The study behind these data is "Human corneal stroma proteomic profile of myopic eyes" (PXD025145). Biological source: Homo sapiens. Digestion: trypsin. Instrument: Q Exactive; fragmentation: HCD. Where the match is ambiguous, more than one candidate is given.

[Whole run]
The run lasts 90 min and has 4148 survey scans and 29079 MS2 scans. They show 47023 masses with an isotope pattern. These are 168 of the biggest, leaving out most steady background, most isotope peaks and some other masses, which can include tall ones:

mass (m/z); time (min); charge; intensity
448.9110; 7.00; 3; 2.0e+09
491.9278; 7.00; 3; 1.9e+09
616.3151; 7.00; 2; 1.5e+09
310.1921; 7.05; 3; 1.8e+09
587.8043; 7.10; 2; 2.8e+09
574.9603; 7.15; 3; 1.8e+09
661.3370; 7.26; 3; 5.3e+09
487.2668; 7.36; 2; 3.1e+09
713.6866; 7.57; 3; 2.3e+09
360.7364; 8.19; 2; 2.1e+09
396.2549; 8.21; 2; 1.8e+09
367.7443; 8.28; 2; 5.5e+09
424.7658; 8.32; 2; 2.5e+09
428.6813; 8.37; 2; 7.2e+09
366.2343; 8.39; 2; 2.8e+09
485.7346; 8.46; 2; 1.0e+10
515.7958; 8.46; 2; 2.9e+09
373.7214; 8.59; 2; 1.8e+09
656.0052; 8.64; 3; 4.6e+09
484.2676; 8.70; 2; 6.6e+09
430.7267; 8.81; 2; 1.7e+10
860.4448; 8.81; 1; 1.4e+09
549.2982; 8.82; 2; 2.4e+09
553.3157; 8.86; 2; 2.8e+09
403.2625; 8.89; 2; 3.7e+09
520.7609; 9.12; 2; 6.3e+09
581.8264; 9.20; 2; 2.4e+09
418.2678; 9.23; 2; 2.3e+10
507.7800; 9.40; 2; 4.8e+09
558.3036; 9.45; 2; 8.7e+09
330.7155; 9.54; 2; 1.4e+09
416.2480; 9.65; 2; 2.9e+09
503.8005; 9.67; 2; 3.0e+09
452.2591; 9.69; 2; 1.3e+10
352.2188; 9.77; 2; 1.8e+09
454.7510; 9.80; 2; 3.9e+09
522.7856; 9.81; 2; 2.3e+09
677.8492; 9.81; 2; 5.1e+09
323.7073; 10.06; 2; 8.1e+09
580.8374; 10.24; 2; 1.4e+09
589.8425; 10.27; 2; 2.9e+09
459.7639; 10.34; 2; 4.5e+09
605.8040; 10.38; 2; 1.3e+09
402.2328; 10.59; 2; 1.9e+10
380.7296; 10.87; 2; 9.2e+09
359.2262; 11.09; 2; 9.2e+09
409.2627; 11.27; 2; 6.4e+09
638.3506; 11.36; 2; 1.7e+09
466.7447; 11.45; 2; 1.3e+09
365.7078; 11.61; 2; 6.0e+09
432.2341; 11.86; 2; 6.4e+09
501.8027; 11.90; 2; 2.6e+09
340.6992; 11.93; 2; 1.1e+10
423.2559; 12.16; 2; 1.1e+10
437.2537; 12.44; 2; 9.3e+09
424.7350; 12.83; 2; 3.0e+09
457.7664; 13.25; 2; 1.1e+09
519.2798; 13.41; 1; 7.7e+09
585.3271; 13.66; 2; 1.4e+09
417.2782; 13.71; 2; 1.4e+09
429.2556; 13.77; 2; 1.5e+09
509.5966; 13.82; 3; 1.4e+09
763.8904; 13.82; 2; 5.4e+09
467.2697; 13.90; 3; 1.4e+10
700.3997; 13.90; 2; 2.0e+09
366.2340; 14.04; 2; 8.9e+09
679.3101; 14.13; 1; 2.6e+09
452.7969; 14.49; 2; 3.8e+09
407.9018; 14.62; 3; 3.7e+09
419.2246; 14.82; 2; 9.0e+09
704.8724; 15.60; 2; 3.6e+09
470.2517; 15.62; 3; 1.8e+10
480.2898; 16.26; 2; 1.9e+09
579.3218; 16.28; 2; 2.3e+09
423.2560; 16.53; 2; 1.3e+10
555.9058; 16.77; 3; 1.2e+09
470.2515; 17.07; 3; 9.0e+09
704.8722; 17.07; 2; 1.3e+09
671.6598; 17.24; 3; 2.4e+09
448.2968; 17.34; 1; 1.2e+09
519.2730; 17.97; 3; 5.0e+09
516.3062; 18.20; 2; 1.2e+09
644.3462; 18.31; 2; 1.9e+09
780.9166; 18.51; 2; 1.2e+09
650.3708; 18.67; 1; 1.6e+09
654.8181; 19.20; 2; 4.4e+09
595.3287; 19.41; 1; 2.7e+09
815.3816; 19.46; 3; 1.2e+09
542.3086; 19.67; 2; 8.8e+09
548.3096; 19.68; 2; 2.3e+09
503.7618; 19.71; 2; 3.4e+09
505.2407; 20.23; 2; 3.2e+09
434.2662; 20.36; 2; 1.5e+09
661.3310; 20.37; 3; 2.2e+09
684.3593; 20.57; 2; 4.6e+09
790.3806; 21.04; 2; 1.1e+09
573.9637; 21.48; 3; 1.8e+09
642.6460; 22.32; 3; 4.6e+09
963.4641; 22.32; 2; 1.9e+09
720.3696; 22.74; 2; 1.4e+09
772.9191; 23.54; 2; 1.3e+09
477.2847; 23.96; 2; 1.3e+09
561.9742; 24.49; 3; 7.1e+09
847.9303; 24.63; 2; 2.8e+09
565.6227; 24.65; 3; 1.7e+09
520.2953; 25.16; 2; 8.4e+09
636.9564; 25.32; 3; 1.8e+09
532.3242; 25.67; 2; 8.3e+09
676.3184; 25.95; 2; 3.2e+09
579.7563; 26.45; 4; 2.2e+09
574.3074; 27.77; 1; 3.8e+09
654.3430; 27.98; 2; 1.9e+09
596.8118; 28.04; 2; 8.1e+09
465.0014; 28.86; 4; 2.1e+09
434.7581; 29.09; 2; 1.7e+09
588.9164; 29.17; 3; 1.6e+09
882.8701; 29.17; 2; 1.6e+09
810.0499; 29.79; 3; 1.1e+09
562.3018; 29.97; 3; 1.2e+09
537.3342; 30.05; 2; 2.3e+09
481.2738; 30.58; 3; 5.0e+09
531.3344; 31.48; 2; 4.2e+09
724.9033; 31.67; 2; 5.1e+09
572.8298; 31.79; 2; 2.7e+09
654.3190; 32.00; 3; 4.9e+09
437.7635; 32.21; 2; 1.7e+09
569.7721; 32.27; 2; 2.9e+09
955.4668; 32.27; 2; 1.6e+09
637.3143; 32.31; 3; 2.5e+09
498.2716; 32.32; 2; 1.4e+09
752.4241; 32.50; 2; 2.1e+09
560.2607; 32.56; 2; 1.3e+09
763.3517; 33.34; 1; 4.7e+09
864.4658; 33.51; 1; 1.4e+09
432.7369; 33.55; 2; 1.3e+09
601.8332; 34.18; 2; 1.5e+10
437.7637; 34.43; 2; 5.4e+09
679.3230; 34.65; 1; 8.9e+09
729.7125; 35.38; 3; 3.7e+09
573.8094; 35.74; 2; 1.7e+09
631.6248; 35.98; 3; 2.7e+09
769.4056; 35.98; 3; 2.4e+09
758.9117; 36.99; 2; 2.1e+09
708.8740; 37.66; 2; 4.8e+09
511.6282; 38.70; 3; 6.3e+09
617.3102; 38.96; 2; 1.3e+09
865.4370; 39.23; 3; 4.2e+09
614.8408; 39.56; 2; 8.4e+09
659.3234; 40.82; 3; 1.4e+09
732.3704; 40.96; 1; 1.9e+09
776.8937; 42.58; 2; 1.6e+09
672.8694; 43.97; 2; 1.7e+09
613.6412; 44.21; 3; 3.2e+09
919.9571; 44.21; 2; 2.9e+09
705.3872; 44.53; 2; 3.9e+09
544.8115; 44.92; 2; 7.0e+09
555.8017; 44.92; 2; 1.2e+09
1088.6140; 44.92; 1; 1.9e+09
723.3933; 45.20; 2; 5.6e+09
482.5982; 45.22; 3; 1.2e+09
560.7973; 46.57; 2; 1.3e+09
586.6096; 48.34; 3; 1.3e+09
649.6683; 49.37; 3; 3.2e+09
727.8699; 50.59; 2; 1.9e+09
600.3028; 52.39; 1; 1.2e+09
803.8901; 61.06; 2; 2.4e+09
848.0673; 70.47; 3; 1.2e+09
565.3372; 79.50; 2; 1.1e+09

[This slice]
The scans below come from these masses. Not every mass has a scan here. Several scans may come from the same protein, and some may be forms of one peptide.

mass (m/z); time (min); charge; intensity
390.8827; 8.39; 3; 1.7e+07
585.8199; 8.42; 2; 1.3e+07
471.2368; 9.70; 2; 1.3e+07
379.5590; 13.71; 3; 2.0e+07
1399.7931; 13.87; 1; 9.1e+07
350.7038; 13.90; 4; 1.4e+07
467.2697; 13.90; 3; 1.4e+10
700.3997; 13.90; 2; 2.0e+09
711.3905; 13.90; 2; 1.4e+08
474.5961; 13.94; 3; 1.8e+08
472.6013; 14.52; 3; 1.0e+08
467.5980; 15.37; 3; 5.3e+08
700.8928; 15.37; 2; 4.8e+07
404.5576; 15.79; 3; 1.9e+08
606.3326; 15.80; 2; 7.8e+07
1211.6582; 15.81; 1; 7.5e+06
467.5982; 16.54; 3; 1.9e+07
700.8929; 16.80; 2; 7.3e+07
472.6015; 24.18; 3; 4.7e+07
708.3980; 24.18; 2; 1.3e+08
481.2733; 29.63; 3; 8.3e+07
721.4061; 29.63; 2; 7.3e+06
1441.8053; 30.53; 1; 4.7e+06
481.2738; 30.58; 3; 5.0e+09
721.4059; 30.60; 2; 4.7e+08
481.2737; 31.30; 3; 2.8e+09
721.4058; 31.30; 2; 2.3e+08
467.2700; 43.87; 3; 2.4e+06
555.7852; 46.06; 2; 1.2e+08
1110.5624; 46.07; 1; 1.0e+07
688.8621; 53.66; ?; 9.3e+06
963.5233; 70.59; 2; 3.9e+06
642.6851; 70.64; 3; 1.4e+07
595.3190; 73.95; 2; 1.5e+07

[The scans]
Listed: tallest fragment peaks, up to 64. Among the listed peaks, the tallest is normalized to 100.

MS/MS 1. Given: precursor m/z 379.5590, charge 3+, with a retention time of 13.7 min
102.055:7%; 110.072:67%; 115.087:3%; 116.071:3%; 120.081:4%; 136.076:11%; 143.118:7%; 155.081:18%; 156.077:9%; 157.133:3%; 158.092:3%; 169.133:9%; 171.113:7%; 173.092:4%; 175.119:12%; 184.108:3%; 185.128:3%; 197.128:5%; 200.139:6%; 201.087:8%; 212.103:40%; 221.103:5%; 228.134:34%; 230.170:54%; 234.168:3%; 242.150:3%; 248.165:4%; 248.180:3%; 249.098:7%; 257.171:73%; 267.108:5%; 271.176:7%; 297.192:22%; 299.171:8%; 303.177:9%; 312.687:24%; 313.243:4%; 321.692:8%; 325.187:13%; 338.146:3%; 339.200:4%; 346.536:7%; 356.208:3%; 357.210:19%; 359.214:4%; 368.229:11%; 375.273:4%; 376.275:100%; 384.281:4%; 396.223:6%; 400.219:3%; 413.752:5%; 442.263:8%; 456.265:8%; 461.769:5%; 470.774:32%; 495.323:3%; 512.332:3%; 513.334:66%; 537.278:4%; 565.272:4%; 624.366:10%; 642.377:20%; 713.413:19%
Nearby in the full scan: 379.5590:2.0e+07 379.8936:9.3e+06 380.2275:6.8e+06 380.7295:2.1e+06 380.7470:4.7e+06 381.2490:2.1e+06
Leading candidate: VPGGLAEHK[TMT6plex]
Match probability: 99%
Runners-up: none found
Assignments: 376.275 y1 +K[TMT6plex] | 513.334 y2 +H | 257.171 y2^2+ | 642.377 y3 +E | 321.692 y3^2+ | 713.413 y4 +A | 357.210 y4^2+ | 413.752 y5^2+ +L | 442.263 y6^2+ +G | 470.774 y7^2+ +G | 346.536 y8^3+ +P | 197.128 b2 +VP | 495.323 y2-H2O | 624.366 y3-H2O | 312.687 y3-H2O^2+ | 461.769 y7-H2O^2+ | 169.133 a2 | 143.118 internal GL-CO | 155.081 internal PG | 157.133 internal LA-CO | 171.113 internal GL | 173.092 internal AE-CO | 185.128 internal LA | 201.087 internal AE | 212.103 internal PGG | 228.134 internal GGL | 242.150 internal GLA | 249.098 internal EH-H2O | 267.108 internal EH | 299.171 internal GGLA | 325.187 internal PGGL | 338.146 internal AEH | 396.223 internal PGGLA | 102.055 imm E | 110.072 imm H | 230.170 intact tag

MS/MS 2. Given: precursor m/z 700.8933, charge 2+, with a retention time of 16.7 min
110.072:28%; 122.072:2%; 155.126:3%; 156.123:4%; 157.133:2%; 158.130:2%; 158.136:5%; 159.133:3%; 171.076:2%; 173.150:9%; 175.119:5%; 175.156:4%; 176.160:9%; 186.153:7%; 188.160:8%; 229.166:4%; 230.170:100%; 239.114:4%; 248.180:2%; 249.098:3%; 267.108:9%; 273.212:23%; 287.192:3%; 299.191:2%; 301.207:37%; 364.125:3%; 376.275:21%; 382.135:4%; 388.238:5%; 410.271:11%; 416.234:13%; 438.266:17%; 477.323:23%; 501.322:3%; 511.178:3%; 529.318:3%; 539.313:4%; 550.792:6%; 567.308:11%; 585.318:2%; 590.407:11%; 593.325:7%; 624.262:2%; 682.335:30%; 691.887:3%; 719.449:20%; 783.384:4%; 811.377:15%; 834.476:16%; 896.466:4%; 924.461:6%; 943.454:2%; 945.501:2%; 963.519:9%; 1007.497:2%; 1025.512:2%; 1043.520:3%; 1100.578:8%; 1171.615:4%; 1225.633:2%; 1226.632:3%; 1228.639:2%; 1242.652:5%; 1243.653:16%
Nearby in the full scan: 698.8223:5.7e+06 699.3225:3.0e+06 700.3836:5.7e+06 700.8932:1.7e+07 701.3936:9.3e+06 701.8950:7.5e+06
Leading candidate: [TMT6plex]-AHEN[Deamidated]EITK[TMT6plex]
Match probability: 99%
Runners-up: none found
Assignments: 376.275 y1 +K[TMT6plex] | 477.323 y2 +T | 590.407 y3 +I | 719.449 y4 +E | 834.476 y5 +N[Deamidated] | 963.519 y6 +E | 1100.578 y7 +H | 550.792 y7^2+ | 301.207 b1 +[TMT6plex]-A | 438.266 b2 +H | 567.308 b3 +E | 682.335 b4 +N[Deamidated] | 811.377 b5 +E | 924.461 b6 +I | 1025.512 b7 +T | 945.501 y6-H2O | 1007.497 b7-H2O | 273.212 a1 | 410.271 a2 | 539.313 a3 | 783.384 a5 | 896.466 a6 | 691.887 parent-H2O^2+ | 239.114 internal HE-CO | 249.098 internal HE-H2O | 267.108 internal HE | 364.125 internal HEN[Deamidated]-H2O | 382.135 internal HEN[Deamidated] | 511.178 internal HEN[Deamidated]E | 110.072 imm H | 230.170 intact tag

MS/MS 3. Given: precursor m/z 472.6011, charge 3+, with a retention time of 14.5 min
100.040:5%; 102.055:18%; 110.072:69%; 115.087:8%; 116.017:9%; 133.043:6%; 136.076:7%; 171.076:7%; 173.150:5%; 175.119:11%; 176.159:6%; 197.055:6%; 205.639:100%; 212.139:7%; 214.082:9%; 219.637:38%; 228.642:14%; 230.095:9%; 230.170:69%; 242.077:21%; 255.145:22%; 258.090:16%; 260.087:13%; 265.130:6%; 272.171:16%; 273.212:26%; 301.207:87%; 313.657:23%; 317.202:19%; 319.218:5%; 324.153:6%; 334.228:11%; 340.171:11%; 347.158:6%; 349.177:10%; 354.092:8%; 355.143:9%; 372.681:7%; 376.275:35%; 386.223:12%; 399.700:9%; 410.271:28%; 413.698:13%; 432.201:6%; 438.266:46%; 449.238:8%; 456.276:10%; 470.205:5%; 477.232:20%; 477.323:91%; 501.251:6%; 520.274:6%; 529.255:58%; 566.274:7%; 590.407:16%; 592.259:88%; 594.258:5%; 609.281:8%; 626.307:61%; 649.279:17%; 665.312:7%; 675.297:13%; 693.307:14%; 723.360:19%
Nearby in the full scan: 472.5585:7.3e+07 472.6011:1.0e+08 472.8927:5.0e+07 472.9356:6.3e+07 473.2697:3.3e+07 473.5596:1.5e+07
Leading candidate: no peptide assigned

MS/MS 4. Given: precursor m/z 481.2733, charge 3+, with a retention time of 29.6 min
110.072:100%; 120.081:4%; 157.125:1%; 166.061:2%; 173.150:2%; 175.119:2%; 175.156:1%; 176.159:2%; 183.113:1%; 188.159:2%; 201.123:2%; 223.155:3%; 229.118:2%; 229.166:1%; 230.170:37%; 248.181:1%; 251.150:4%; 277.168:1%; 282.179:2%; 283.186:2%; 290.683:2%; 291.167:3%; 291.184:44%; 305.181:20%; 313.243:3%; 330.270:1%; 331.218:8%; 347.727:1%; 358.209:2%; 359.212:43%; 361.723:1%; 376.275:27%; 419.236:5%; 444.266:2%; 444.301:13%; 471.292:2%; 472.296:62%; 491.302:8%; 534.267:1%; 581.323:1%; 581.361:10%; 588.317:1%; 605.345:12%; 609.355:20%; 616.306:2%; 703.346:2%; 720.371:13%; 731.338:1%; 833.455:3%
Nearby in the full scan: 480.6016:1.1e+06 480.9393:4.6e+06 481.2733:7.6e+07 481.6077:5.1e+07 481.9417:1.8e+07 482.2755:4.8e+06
Leading candidate: [TMT6plex]-ELHLDNN[Deamidated]K[TMT6plex]
Match probability: 99%
Runners-up: none found
Assignments: 376.275 y1 +K[TMT6plex] | 491.302 y2 +N[Deamidated] | 605.345 y3 +N | 720.371 y4 +D | 833.455 y5 +L | 359.212 b1 +[TMT6plex]-E | 472.296 b2 +L | 609.355 b3 +H | 305.181 b3^2+ | 361.723 b4^2+ +L | 419.236 b5^2+ +D | 588.317 y3-NH3 | 703.346 y4-NH3 | 331.218 a1 | 444.301 a2 | 581.361 a3 | 201.123 internal LD-CO | 223.155 internal LH-CO | 229.118 internal LD | 251.150 internal LH | 110.072 imm H | 230.170 intact tag

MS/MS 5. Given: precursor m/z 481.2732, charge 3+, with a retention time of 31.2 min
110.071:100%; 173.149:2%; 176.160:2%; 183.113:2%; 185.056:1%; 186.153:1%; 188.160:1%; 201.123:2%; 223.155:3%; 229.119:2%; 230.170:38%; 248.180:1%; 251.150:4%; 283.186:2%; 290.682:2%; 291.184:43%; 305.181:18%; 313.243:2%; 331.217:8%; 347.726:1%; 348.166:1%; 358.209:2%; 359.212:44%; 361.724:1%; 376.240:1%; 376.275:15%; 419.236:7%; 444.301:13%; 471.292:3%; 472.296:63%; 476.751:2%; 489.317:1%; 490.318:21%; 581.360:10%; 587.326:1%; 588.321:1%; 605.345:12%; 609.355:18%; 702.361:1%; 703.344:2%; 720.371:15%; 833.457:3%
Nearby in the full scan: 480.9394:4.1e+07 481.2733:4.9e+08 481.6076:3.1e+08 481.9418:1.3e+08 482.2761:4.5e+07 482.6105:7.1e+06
Same precursor as scan 4, but 2 min later. A modification may sit on another residue here, which would move the fragments between the two sites. Recurring here: scan 4's b3, b3^2+, b4^2+, b5^2+, y1, y3, y4 and y5.
Leading candidate: [TMT6plex]-ELHLDN[Deamidated]NK[TMT6plex]
Match probability: 99%
Runners-up: none found
Assignments: 376.275 y1 +K[TMT6plex] | 490.318 y2 +N | 605.345 y3 +N[Deamidated] | 720.371 y4 +D | 833.457 y5 +L | 359.212 b1 +[TMT6plex]-E | 472.296 b2 +L | 609.355 b3 +H | 305.181 b3^2+ | 361.724 b4^2+ +L | 419.236 b5^2+ +D | 476.751 b6^2+ +N[Deamidated] | 588.321 y3-NH3 | 702.361 y4-H2O | 703.344 y4-NH3 | 331.217 a1 | 444.301 a2 | 581.360 a3 | 201.123 internal LD-CO | 223.155 internal LH-CO | 229.119 internal LD | 251.150 internal LH | 110.071 imm H | 230.170 intact tag

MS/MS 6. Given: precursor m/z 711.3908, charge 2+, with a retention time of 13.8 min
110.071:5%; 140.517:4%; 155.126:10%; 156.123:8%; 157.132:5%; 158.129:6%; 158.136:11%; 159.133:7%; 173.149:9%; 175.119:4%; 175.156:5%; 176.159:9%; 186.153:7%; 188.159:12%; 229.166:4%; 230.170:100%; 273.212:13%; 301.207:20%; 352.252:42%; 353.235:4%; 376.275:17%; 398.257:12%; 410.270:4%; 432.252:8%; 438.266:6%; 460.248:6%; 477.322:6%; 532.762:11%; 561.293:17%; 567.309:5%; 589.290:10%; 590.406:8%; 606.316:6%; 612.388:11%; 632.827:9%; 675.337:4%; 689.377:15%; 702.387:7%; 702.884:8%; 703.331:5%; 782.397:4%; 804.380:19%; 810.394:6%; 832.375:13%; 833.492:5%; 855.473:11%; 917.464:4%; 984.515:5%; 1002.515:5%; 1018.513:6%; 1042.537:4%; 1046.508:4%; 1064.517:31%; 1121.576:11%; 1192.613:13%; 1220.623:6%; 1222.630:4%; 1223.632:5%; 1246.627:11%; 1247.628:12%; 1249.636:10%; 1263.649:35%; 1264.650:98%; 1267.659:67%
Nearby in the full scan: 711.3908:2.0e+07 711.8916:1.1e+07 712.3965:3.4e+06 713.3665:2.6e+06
Compared with scan 2, this peptide measures about 21.00 Da heavier. Shared peaks include that scan's b1, b2, y1, y2 and y3. Shifted by that mass: scan 2's b4 to 703.331, b5 to 832.375, b7 to 1046.508, y6 to 984.515, y7 to 1121.576.
Leading candidate: [TMT6plex]-AHENEITK[TMT6plex] and a sodium ion in place of a proton (+21.982 Da), position not fixed by the fragments
Match probability: 90%
Runners-up: none found
Assignments: 376.275 y1 +K[TMT6plex] | 477.322 y2 +T | 590.406 y3 +I | 833.492 y5 +NE | 984.515 y6 +E[Cation:Na] | 1121.576 y7 +H | 561.293 y7^2+ | 301.207 b1 +[TMT6plex]-A | 438.266 b2 +H | 589.290 b3 +E[Cation:Na] | 703.331 b4 +N | 832.375 b5 +E | 1046.508 b7 +IT | 273.212 a1 | 410.270 a2 | 675.337 a4 | 804.380 a5 | 1018.513 a7 | 702.387 parent-H2O^2+ | 702.884 parent-NH3^2+ | 110.071 imm H | 230.170 intact tag

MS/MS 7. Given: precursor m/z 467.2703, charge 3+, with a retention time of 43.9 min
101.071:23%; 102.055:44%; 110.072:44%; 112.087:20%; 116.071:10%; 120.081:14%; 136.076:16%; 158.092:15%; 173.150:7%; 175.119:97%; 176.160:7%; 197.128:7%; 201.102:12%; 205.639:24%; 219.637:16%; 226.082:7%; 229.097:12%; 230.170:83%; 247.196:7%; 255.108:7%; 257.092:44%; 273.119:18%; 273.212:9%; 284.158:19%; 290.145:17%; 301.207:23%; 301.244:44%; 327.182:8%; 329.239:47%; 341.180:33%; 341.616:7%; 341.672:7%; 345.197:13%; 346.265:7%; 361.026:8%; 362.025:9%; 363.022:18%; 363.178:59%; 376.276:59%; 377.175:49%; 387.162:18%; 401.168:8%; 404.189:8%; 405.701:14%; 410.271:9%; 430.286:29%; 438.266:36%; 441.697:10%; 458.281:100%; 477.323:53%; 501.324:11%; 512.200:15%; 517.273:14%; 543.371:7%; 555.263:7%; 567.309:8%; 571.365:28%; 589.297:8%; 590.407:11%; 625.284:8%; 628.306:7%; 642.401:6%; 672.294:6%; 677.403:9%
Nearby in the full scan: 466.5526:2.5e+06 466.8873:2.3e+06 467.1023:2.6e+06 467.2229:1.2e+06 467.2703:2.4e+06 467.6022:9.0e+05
Compared with scan 2, the neutral mass is about 0.98 Da lighter. Recurring here: scan 2's b1, b2, b3, y1, y2 and y3.
Leading candidate: [TMT6plex]-AHENEITK[TMT6plex]
Match probability: 99%
Runners-up: none found
Assignments: 376.276 y1 +K[TMT6plex] | 477.323 y2 +T | 590.407 y3 +I | 301.207 b1 +[TMT6plex]-A | 438.266 b2 +H | 219.637 b2^2+ | 567.309 b3 +E | 284.158 b3^2+ | 341.180 b4^2+ +N | 405.701 b5^2+ +E | 273.212 a1 | 410.271 a2 | 102.055 imm E | 110.072 imm H | 230.170 intact tag

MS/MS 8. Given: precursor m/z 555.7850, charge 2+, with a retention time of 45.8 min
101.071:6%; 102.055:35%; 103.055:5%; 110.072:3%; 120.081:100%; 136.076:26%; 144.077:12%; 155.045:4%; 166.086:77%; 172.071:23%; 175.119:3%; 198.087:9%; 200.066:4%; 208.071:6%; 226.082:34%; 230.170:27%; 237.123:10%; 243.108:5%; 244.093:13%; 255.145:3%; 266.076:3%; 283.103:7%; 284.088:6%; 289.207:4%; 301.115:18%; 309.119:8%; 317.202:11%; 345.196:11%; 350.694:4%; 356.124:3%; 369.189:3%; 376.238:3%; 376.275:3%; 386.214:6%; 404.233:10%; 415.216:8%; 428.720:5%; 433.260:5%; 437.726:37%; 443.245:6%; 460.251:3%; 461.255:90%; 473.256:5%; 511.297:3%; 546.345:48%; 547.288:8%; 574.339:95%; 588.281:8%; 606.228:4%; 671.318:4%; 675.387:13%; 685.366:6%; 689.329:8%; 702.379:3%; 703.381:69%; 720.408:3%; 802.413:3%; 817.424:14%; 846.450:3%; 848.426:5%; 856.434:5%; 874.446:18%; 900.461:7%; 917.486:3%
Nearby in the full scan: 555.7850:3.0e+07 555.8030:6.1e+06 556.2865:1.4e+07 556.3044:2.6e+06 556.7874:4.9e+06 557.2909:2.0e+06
Leading candidate: [TMT6plex]-SSGIENGAF
Match probability: 99%
Runners-up: none found
Assignments: 166.086 y1 +F | 237.123 y2 +A | 317.202 b1 +[TMT6plex]-S | 404.233 b2 +S | 461.255 b3 +G | 574.339 b4 +I | 703.381 b5 +E | 817.424 b6 +N | 874.446 b7 +G | 689.329 y7-H2O | 443.245 b3-H2O | 685.366 b5-H2O | 856.434 b7-H2O | 289.207 a1 | 376.238 a2 | 433.260 a3 | 546.345 a4 | 675.387 a5 | 846.450 a7 | 144.077 internal NG-CO | 172.071 internal NG | 226.082 internal EN-H2O | 243.108 internal NGA | 244.093 internal EN | 283.103 internal ENG-H2O | 301.115 internal ENG | 102.055 imm E | 120.081 imm F | 230.170 intact tag

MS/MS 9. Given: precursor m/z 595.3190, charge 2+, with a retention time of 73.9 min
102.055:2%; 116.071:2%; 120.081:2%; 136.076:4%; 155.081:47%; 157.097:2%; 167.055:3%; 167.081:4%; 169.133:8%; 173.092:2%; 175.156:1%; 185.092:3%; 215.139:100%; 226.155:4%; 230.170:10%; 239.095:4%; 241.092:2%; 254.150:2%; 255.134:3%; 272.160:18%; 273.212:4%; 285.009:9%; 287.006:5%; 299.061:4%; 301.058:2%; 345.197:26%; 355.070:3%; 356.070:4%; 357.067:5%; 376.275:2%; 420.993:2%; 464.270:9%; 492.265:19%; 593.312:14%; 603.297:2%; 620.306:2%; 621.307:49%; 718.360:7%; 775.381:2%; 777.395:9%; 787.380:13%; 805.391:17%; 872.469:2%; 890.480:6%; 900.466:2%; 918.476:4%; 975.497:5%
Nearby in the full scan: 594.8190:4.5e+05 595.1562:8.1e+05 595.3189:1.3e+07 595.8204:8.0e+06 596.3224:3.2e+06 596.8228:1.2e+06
Leading candidate: [TMT6plex]-DFEPSLGPV
Match probability: 99%
Runners-up: none found
Assignments: 215.139 y2 +PV | 272.160 y3 +G | 345.197 b1 +[TMT6plex]-D | 492.265 b2 +F | 621.307 b3 +E | 718.360 b4 +P | 805.391 b5 +S | 918.476 b6 +L | 975.497 b7 +G | 254.150 y3-H2O | 603.297 b3-H2O | 787.380 b5-H2O | 900.466 b6-H2O | 464.270 a2 | 593.312 a3 | 777.395 a5 | 890.480 a6 | 155.081 internal GP | 157.097 internal PS-CO | 167.081 internal PS-H2O | 185.092 internal PS | 102.055 imm E | 120.081 imm F | 230.170 intact tag

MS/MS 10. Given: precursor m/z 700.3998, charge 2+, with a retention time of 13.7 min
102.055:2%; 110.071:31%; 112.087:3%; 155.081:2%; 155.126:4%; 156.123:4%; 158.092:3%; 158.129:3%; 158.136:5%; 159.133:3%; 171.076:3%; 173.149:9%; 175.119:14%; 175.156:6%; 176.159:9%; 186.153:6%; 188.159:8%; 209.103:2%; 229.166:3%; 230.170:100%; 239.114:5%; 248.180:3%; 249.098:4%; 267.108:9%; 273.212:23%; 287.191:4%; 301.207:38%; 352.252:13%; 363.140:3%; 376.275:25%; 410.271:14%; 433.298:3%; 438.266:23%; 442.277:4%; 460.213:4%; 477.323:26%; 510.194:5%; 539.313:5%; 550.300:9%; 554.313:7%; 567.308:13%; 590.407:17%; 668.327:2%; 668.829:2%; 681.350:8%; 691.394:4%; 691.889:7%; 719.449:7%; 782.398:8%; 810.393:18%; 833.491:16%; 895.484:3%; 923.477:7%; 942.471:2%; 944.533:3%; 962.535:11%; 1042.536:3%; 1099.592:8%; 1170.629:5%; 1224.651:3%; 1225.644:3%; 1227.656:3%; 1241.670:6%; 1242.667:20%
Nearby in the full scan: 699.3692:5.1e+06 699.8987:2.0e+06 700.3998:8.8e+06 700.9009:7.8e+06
Same neutral mass as scan 7, at another charge, but 30 min earlier. Recurring here: that scan's b1, b2, b3, y1, y2 and y3.
Leading candidate: [TMT6plex]-AHENEITK[TMT6plex]
Match probability: 99%
Runners-up: none found
Assignments: 376.275 y1 +K[TMT6plex] | 477.323 y2 +T | 590.407 y3 +I | 719.449 y4 +E | 833.491 y5 +N | 962.535 y6 +E | 1099.592 y7 +H | 550.300 y7^2+ | 301.207 b1 +[TMT6plex]-A | 438.266 b2 +H | 567.308 b3 +E | 681.350 b4 +N | 810.393 b5 +E | 923.477 b6 +I | 273.212 a1 | 410.271 a2 | 539.313 a3 | 782.398 a5 | 895.484 a6 | 691.394 parent-H2O^2+ | 691.889 parent-NH3^2+ | 239.114 internal HE-CO | 249.098 internal HE-H2O | 267.108 internal HE | 510.194 internal HENE | 102.055 imm E | 110.071 imm H | 230.170 intact tag

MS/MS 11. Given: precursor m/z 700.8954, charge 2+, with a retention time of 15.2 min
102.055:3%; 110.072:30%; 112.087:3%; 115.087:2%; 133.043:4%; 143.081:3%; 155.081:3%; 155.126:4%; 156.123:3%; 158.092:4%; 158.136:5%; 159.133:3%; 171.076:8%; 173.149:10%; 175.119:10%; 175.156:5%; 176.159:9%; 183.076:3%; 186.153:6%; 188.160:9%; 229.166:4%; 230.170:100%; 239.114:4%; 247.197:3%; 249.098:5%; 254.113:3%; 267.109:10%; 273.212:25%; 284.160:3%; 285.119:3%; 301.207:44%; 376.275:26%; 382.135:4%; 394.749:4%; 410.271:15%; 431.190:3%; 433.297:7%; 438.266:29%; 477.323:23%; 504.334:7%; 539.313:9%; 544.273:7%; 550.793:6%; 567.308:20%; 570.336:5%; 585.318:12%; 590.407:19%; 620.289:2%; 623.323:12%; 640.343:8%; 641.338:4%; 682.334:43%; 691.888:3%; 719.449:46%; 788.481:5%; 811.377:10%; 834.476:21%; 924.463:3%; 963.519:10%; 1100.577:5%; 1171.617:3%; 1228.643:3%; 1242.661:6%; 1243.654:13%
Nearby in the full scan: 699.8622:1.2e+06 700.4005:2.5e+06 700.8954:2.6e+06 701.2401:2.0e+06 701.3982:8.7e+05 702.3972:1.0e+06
Same precursor as scan 2. Shared peaks include scan 2's y1, y2, y3, y4, y5, y6, y7 and y7^2+.
Leading candidate: [TMT6plex]-AHEN[Deamidated]EITK[TMT6plex]
Match probability: 99%
Runners-up: none found
Assignments: 376.275 y1 +K[TMT6plex] | 477.323 y2 +T | 590.407 y3 +I | 719.449 y4 +E | 834.476 y5 +N[Deamidated] | 963.519 y6 +E | 1100.577 y7 +H | 550.793 y7^2+ | 301.207 b1 +[TMT6plex]-A | 438.266 b2 +H | 567.308 b3 +E | 682.334 b4 +N[Deamidated] | 811.377 b5 +E | 924.463 b6 +I | 273.212 a1 | 410.271 a2 | 539.313 a3 | 691.888 parent-H2O^2+ | 239.114 internal HE-CO | 249.098 internal HE-H2O | 267.109 internal HE | 382.135 internal HEN[Deamidated] | 102.055 imm E | 110.072 imm H | 230.170 intact tag

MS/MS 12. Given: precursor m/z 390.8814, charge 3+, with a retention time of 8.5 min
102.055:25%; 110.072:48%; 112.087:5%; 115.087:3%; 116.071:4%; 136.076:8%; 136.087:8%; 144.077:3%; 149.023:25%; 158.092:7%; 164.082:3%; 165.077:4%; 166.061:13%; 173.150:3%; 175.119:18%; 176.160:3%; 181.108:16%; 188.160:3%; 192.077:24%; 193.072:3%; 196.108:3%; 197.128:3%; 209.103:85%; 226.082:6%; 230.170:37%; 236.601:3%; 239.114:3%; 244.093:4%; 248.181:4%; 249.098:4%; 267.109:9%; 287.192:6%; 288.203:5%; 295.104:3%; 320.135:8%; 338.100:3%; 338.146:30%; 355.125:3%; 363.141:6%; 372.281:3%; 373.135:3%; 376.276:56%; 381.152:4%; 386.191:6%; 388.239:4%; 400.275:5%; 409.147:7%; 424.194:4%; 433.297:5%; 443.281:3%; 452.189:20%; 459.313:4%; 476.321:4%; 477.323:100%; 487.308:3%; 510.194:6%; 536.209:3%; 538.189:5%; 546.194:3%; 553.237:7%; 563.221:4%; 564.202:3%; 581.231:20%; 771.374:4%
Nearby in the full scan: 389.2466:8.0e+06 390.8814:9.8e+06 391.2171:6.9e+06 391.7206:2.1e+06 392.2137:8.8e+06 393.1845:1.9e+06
Relative to scan 10, this peptide measures about 229.16 Da lighter. Recurring here: that scan's y1 and y2. Moved by the same mass: that scan's b2 to 209.103, b3 to 338.146, b4 to 452.189, b5 to 581.231.
Leading candidate: AHENEITK[TMT6plex]
Match probability: 99%
Runners-up: none found
Assignments: 376.276 y1 +K[TMT6plex] | 477.323 y2 +T | 209.103 b2 +AH | 338.146 b3 +E | 452.189 b4 +N | 581.231 b5 +E | 459.313 y2-H2O | 287.192 y3-NH3^2+ | 320.135 b3-H2O | 563.221 b5-H2O | 564.202 b5-NH3 | 181.108 a2 | 424.194 a4 | 553.237 a5 | 226.082 internal EN-H2O | 239.114 internal HE-CO | 244.093 internal EN | 249.098 internal HE-H2O | 267.109 internal HE | 355.125 internal ENE-H2O | 363.141 internal HEN-H2O | 373.135 internal ENE | 381.152 internal HEN | 510.194 internal HENE | 102.055 imm E | 110.072 imm H | 230.170 intact tag

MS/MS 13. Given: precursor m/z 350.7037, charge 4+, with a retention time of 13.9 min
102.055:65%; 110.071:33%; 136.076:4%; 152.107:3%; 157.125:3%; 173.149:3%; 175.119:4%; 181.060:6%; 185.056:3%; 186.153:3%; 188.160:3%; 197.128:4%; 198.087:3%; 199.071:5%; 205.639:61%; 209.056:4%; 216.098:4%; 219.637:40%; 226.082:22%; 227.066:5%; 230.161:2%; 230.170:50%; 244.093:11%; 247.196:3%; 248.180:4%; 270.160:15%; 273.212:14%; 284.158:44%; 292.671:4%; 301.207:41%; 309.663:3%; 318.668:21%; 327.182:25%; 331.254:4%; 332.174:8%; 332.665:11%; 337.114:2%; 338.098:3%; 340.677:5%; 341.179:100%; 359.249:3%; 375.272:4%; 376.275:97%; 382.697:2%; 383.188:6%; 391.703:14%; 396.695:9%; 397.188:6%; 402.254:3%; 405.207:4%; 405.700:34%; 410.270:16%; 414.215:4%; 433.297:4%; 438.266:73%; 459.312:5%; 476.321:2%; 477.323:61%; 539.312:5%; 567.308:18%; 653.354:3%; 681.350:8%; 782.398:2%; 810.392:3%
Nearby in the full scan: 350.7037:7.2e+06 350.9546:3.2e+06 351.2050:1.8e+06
The same neutral mass as scan 10, at another charge and at about the same time. Recurring here: scan 10's b1, b2, b3, b4, b5, y1 and y2.
Leading candidate: [TMT6plex]-AHENEITK[TMT6plex]
Match probability: 99%
Runners-up: none found
Assignments: 376.275 y1 +K[TMT6plex] | 477.323 y2 +T | 301.207 b1 +[TMT6plex]-A | 438.266 b2 +H | 219.637 b2^2+ | 567.308 b3 +E | 284.158 b3^2+ | 681.350 b4 +N | 341.179 b4^2+ | 810.392 b5 +E | 405.700 b5^2+ | 359.249 y1-NH3 | 459.312 y2-H2O | 230.161 y2-H2O^2+ | 332.174 b4-H2O^2+ | 332.665 b4-NH3^2+ | 396.695 b5-H2O^2+ | 397.188 b5-NH3^2+ | 273.212 a1 | 410.270 a2 | 539.312 a3 | 653.354 a4 | 782.398 a5 | 216.098 internal EN-CO | 226.082 internal EN-H2O | 244.093 internal EN | 102.055 imm E | 110.071 imm H | 230.170 intact tag

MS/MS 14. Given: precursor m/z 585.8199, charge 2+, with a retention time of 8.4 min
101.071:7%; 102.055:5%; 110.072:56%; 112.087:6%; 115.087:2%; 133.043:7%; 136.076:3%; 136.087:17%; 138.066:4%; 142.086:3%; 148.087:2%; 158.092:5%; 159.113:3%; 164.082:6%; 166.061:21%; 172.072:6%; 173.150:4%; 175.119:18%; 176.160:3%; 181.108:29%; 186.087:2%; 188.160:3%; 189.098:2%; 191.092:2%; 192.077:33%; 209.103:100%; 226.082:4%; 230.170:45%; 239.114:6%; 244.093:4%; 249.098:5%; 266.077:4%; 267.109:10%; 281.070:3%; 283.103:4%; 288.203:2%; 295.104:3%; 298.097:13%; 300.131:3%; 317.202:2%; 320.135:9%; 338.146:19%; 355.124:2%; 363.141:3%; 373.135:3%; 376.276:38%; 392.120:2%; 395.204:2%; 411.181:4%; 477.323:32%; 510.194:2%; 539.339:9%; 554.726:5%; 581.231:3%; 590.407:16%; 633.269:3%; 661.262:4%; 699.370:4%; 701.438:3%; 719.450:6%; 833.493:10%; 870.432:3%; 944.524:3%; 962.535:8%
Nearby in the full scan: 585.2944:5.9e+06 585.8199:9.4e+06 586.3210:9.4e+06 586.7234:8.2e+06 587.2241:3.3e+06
The same neutral mass as scan 12, in a different charge state and at about the same time. Recurring here: that scan's b2, b3, b5, y1 and y2.
Leading candidate: AHENEITK[TMT6plex]
Match probability: 99%
Runners-up: none found
Assignments: 376.276 y1 +K[TMT6plex] | 477.323 y2 +T | 590.407 y3 +I | 719.450 y4 +E | 833.493 y5 +N | 962.535 y6 +E | 209.103 b2 +AH | 338.146 b3 +E | 581.231 b5 +NE | 701.438 y4-H2O | 944.524 y6-H2O | 191.092 b2-H2O | 320.135 b3-H2O | 181.108 a2 | 226.082 internal EN-H2O | 239.114 internal HE-CO | 244.093 internal EN | 249.098 internal HE-H2O | 267.109 internal HE | 355.124 internal ENE-H2O | 373.135 internal ENE | 510.194 internal HENE | 102.055 imm E | 110.072 imm H | 230.170 intact tag

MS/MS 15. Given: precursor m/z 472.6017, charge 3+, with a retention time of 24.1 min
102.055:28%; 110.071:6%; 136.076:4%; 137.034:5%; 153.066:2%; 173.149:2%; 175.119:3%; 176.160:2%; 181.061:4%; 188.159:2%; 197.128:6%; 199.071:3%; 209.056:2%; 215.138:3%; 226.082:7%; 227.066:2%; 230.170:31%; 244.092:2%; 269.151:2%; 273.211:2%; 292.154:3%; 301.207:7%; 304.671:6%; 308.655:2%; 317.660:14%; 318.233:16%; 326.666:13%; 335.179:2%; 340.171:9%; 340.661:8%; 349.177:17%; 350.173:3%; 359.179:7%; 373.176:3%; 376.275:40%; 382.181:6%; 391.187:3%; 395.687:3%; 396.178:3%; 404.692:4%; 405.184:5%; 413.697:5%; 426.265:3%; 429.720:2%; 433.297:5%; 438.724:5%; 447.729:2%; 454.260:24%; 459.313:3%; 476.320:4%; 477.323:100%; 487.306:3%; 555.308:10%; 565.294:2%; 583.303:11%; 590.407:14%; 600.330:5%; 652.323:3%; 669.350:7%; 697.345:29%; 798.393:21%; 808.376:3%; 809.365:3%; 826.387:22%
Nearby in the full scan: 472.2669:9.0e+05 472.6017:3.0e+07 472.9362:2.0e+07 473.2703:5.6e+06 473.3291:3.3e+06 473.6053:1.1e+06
Against scan 7, this peptide measures about 15.99 Da heavier. The peaks in common include that scan's b1, y1, y2 and y3. Shifted by that mass, divided by the ion's charge: that scan's b2 to 454.260, b3 to 583.303, b3^2+ to 292.154, b4^2+ to 349.177, b5^2+ to 413.697.
Leading candidate: [TMT6plex]-AH[Oxidation]ENEITK[TMT6plex]
Match probability: 90%
Runners-up: none found
Assignments: 376.275 y1 +K[TMT6plex] | 477.323 y2 +T | 590.407 y3 +I | 301.207 b1 +[TMT6plex]-A | 454.260 b2 +H[Oxidation] | 583.303 b3 +E | 292.154 b3^2+ | 697.345 b4 +N | 349.177 b4^2+ | 826.387 b5 +E | 413.697 b5^2+ | 459.313 y2-H2O | 565.294 b3-H2O | 340.171 b4-H2O^2+ | 340.661 b4-NH3^2+ | 808.376 b5-H2O | 809.365 b5-NH3 | 404.692 b5-H2O^2+ | 405.184 b5-NH3^2+ | 273.211 a1 | 426.265 a2 | 555.308 a3 | 669.350 a4 | 798.393 a5 | 197.128 internal IT-H2O | 215.138 internal IT | 226.082 internal EN-H2O | 244.092 internal EN | 102.055 imm E | 110.071 imm H | 230.170 intact tag

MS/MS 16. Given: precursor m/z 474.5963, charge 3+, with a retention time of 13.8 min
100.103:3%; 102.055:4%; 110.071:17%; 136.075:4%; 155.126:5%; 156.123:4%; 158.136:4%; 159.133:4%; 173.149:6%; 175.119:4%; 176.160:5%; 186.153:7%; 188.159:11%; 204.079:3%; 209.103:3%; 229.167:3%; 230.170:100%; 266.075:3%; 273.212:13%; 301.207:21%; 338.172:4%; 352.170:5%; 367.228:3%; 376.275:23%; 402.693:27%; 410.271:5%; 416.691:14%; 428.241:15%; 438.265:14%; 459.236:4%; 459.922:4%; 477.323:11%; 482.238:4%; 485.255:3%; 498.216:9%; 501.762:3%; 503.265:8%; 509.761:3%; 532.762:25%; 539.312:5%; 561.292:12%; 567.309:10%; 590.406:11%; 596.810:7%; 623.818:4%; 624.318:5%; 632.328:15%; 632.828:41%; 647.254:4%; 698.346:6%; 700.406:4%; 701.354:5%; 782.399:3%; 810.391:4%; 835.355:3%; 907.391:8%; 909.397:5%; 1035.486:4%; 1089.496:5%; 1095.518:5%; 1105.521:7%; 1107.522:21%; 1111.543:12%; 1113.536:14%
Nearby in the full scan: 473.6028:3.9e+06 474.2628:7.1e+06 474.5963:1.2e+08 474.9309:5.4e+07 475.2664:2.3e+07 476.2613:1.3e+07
The same neutral mass as scan 6, in a different charge state and at about the same time. A modification may sit on another residue here, which would move the fragments between the two sites. Shared peaks include that scan's b1, b2, y1, y2, y3 and y7^2+.
Leading candidate: [TMT6plex]-AHENEITK[TMT6plex] with a sodium ion in place of a proton (+21.982 Da); the site is not settled
Match probability: 90%
Runners-up: none found
Assignments: 376.275 y1 +K[TMT6plex] | 477.323 y2 +T | 590.406 y3 +I | 428.241 y5^2+ +NE[Cation:Na] | 561.292 y7^2+ +HE | 301.207 b1 +[TMT6plex]-A | 438.265 b2 +H | 567.309 b3 +E | 416.691 b5^2+ +NE[Cation:Na] | 273.212 a1 | 410.271 a2 | 539.312 a3 | 102.055 imm E | 110.071 imm H | 230.170 intact tag

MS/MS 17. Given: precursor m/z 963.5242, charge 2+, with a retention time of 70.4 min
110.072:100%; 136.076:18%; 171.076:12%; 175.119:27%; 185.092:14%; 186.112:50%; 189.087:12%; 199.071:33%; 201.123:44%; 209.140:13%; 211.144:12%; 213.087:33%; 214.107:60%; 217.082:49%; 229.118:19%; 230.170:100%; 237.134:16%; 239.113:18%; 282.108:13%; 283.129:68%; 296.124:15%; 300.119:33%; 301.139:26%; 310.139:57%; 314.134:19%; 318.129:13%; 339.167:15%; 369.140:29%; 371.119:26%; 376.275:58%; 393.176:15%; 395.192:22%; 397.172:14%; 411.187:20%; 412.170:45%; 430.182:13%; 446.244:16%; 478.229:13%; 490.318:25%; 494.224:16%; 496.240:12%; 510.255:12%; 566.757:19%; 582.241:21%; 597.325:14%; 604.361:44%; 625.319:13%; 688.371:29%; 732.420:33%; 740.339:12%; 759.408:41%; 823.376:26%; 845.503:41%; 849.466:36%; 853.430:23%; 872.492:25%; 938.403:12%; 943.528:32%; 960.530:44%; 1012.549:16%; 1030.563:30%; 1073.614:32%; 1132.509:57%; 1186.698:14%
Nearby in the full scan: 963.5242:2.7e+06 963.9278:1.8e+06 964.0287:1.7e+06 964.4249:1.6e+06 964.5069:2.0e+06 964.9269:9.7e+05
Leading candidate: DLPPDTTLLDLQNNK[TMT6plex]
Match probability: 99%
Runners-up: none found
Assignments: 376.275 y1 +K[TMT6plex] | 490.318 y2 +N | 604.361 y3 +N | 732.420 y4 +Q | 845.503 y5 +L | 960.530 y6 +D | 1073.614 y7 +L | 1186.698 y8 +L | 849.466 y13^2+ | 229.118 b2 +DL | 740.339 b7 | 853.430 b8 +L | 201.123 a2 | 296.124 internal PDT-H2O | 300.119 internal DTT-H2O | 310.139 internal PPD | 314.134 internal PDT | 318.129 internal DTT | 411.187 internal PPDT | 625.319 internal PPDTTL | 230.170 intact tag

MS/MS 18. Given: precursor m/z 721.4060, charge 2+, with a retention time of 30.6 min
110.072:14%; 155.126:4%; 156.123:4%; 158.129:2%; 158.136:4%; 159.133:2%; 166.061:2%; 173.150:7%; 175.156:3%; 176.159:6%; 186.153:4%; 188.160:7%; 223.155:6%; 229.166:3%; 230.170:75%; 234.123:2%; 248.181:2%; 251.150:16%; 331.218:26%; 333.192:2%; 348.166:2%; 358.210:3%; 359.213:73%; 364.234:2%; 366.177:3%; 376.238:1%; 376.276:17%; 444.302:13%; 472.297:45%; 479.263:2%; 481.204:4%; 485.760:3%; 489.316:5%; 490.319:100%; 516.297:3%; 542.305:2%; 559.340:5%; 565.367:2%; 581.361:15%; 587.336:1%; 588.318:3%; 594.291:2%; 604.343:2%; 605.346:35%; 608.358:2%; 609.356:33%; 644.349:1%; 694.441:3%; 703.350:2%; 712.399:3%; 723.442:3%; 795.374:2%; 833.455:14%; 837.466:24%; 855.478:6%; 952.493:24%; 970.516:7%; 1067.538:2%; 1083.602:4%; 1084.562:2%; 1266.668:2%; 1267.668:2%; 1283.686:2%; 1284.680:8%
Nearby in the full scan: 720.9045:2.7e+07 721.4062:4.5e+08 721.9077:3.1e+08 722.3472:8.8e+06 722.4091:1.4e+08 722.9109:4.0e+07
The same neutral mass as scan 5, at another charge. The peaks in common include scan 5's b1, b2, b3, y1, y2, y3 and y5.
Leading candidate: [TMT6plex]-ELHLDN[Deamidated]NK[TMT6plex]
Match probability: 99%
Runners-up: none found
Assignments: 376.276 y1 +K[TMT6plex] | 490.319 y2 +N | 605.346 y3 +N[Deamidated] | 833.455 y5 +LD | 970.516 y6 +H | 485.760 y6^2+ | 1083.602 y7 +L | 542.305 y7^2+ | 359.213 b1 +[TMT6plex]-E | 472.297 b2 +L | 609.356 b3 +H | 837.466 b5 +LD | 952.493 b6 +N[Deamidated] | 587.336 y3-H2O | 588.318 y3-NH3 | 703.350 y4-NH3 | 331.218 a1 | 444.302 a2 | 581.361 a3 | 712.399 parent-H2O^2+ | 223.155 internal LH-CO | 251.150 internal LH | 364.234 internal LHL | 366.177 internal HLD | 479.263 internal LHLD | 481.204 internal HLDN[Deamidated] | 110.072 imm H | 230.170 intact tag

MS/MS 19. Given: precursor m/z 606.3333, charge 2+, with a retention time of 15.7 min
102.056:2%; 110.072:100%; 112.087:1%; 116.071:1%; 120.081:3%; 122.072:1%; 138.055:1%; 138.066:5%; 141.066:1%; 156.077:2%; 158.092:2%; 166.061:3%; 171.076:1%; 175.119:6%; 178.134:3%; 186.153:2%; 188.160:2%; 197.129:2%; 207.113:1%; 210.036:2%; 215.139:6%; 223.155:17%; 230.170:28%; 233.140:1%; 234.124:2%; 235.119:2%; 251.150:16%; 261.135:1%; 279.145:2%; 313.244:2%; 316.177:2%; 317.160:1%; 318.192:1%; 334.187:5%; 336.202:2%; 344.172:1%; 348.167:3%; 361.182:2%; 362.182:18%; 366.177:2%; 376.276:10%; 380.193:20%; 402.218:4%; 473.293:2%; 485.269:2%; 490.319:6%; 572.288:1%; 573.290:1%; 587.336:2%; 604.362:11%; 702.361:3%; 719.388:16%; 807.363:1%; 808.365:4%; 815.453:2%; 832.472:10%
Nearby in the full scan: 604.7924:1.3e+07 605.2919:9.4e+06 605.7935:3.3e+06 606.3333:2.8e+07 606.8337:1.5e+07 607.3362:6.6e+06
Leading candidate: ELHLDNNK[TMT6plex]
Match probability: 99%
Runners-up: none found
Assignments: 376.276 y1 +K[TMT6plex] | 490.319 y2 +N | 604.362 y3 +N | 719.388 y4 +D | 832.472 y5 +L | 485.269 y6^2+ +H | 380.193 b3 +ELH | 473.293 y2-NH3 | 587.336 y3-NH3 | 702.361 y4-NH3 | 815.453 y5-NH3 | 362.182 b3-H2O | 102.056 a1 | 215.139 a2 | 223.155 internal LH-CO | 251.150 internal LH | 366.177 internal HLD | 110.072 imm H | 230.170 intact tag

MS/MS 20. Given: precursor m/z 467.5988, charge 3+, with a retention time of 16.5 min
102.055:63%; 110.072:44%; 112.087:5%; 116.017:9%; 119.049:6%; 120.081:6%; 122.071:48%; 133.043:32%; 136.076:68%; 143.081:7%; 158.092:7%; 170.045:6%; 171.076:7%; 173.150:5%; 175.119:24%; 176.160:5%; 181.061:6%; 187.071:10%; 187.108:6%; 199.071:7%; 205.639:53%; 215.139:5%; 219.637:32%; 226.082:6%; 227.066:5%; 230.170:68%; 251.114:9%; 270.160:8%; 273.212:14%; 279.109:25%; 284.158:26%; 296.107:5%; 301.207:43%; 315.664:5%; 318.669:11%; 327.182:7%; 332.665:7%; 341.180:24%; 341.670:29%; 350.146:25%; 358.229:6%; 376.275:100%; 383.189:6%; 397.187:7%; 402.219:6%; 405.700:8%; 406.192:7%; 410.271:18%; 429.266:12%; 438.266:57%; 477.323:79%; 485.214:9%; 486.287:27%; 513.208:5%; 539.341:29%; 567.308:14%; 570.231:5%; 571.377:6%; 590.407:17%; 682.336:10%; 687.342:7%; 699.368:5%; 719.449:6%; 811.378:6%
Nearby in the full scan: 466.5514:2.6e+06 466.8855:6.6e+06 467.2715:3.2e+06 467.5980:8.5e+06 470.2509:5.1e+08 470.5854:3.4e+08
The same neutral mass as scan 11, at another charge. The peaks in common include scan 11's b2, b3, b4, b5, y1, y2, y3 and y4.
Leading candidate: [TMT6plex]-AHEN[Deamidated]EITK[TMT6plex]
Match probability: 99%
Runners-up: none found
Assignments: 376.275 y1 +K[TMT6plex] | 477.323 y2 +T | 590.407 y3 +I | 719.449 y4 +E | 301.207 b1 +[TMT6plex]-A | 438.266 b2 +H | 219.637 b2^2+ | 567.308 b3 +E | 284.158 b3^2+ | 682.336 b4 +N[Deamidated] | 341.670 b4^2+ | 811.378 b5 +E | 406.192 b5^2+ | 332.665 b4-H2O^2+ | 397.187 b5-H2O^2+ | 273.212 a1 | 410.271 a2 | 215.139 internal IT | 102.055 imm E | 110.072 imm H | 230.170 intact tag

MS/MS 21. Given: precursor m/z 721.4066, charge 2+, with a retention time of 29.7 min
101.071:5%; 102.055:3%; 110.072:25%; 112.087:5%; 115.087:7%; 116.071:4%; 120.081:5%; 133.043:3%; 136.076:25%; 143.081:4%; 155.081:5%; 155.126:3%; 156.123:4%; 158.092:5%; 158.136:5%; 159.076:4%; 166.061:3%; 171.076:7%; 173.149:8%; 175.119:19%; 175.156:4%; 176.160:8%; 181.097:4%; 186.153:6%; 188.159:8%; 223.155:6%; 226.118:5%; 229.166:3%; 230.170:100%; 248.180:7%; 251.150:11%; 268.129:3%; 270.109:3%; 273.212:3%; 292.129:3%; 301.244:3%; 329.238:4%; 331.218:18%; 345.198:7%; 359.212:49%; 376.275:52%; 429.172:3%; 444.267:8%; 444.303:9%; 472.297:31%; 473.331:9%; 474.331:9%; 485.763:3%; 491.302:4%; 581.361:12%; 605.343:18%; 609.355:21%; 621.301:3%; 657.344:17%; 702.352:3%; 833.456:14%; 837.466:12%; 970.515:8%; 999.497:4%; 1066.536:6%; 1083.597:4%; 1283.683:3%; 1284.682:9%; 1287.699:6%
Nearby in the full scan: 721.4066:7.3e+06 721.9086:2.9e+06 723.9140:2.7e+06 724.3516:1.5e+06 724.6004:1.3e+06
Same neutral mass as scan 4, at another charge and at about the same time. The peaks in common include scan 4's b1, b2, b3, y1, y2, y3 and y5.
Leading candidate: [TMT6plex]-ELHLDNN[Deamidated]K[TMT6plex]
Match probability: 99%
Runners-up: none found
Assignments: 376.275 y1 +K[TMT6plex] | 491.302 y2 +N[Deamidated] | 605.343 y3 +N | 833.456 y5 +LD | 970.515 y6 +H | 485.763 y6^2+ | 1083.597 y7 +L | 359.212 b1 +[TMT6plex]-E | 472.297 b2 +L | 609.355 b3 +H | 837.466 b5 +LD | 1066.536 b7 +NN[Deamidated] | 331.218 a1 | 444.303 a2 | 581.361 a3 | 223.155 internal LH-CO | 251.150 internal LH | 102.055 imm E | 110.072 imm H | 230.170 intact tag

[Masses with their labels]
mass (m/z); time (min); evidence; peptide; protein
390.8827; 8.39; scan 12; AHENEITK[TMT6plex]; DCN
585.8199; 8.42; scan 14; AHENEITK[TMT6plex]; DCN
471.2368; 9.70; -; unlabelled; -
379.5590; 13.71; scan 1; VPGGLAEHK[TMT6plex]; DCN
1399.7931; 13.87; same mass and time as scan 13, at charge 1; [TMT6plex]-AHENEITK[TMT6plex]; DCN
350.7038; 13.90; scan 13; [TMT6plex]-AHENEITK[TMT6plex]; DCN
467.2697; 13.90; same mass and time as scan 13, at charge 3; [TMT6plex]-AHENEITK[TMT6plex]; DCN
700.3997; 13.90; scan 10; [TMT6plex]-AHENEITK[TMT6plex]; DCN
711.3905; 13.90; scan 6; [TMT6plex]-AHENEITK[TMT6plex] with a sodium ion in place of a proton (+21.982 Da); the site is not settled; DCN
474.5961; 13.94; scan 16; [TMT6plex]-AHENEITK[TMT6plex] + a sodium ion in place of a proton (+21.982 Da) (site open); DCN
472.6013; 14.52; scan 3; unlabelled; -
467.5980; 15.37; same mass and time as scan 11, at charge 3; [TMT6plex]-AHEN[Deamidated]EITK[TMT6plex]; DCN
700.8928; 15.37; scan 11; [TMT6plex]-AHEN[Deamidated]EITK[TMT6plex]; DCN
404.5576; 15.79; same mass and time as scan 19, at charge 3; ELHLDNNK[TMT6plex]; DCN (or a close relative)
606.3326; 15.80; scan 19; ELHLDNNK[TMT6plex]; DCN (or a close relative)
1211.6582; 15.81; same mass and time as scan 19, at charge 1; ELHLDNNK[TMT6plex]; DCN (or a close relative)
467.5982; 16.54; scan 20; [TMT6plex]-AHEN[Deamidated]EITK[TMT6plex]; DCN
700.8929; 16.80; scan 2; [TMT6plex]-AHEN[Deamidated]EITK[TMT6plex]; DCN
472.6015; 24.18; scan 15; [TMT6plex]-AH[Oxidation]ENEITK[TMT6plex]; DCN
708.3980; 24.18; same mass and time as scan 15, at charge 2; [TMT6plex]-AH[Oxidation]ENEITK[TMT6plex]; DCN
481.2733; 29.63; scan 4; [TMT6plex]-ELHLDNN[Deamidated]K[TMT6plex]; DCN (or a close relative)
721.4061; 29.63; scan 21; [TMT6plex]-ELHLDNN[Deamidated]K[TMT6plex]; DCN (or a close relative)
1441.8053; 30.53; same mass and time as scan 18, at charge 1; [TMT6plex]-ELHLDN[Deamidated]NK[TMT6plex]; DCN (or a close relative)
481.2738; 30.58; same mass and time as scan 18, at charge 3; [TMT6plex]-ELHLDN[Deamidated]NK[TMT6plex]; DCN (or a close relative)
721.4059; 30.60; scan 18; [TMT6plex]-ELHLDN[Deamidated]NK[TMT6plex]; DCN (or a close relative)
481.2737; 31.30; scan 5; [TMT6plex]-ELHLDN[Deamidated]NK[TMT6plex]; DCN (or a close relative)
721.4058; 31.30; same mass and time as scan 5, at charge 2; [TMT6plex]-ELHLDN[Deamidated]NK[TMT6plex]; DCN (or a close relative)
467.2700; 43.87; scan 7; [TMT6plex]-AHENEITK[TMT6plex]; DCN
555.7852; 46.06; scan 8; [TMT6plex]-SSGIENGAF; DCN
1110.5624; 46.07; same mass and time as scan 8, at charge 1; [TMT6plex]-SSGIENGAF; DCN
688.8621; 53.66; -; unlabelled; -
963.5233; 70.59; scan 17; DLPPDTTLLDLQNNK[TMT6plex]; DCN
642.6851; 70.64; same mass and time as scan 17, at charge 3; DLPPDTTLLDLQNNK[TMT6plex]; DCN
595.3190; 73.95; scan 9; [TMT6plex]-DFEPSLGPV; DCN

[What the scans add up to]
- Scans 1, 2, 4, 5, 6, 7, 8, 9, 10, 11, 12, 13, 14, 15, 16, 17, 18, 19, 20 and 21: 6 peptides of Decorin (DCN, P07585). These scans cover residues 45-53, 78-92, 157-164, 188-196, 273-280 and 284-292 of its 359 residues. 1 of the peptides could also come from a close relative.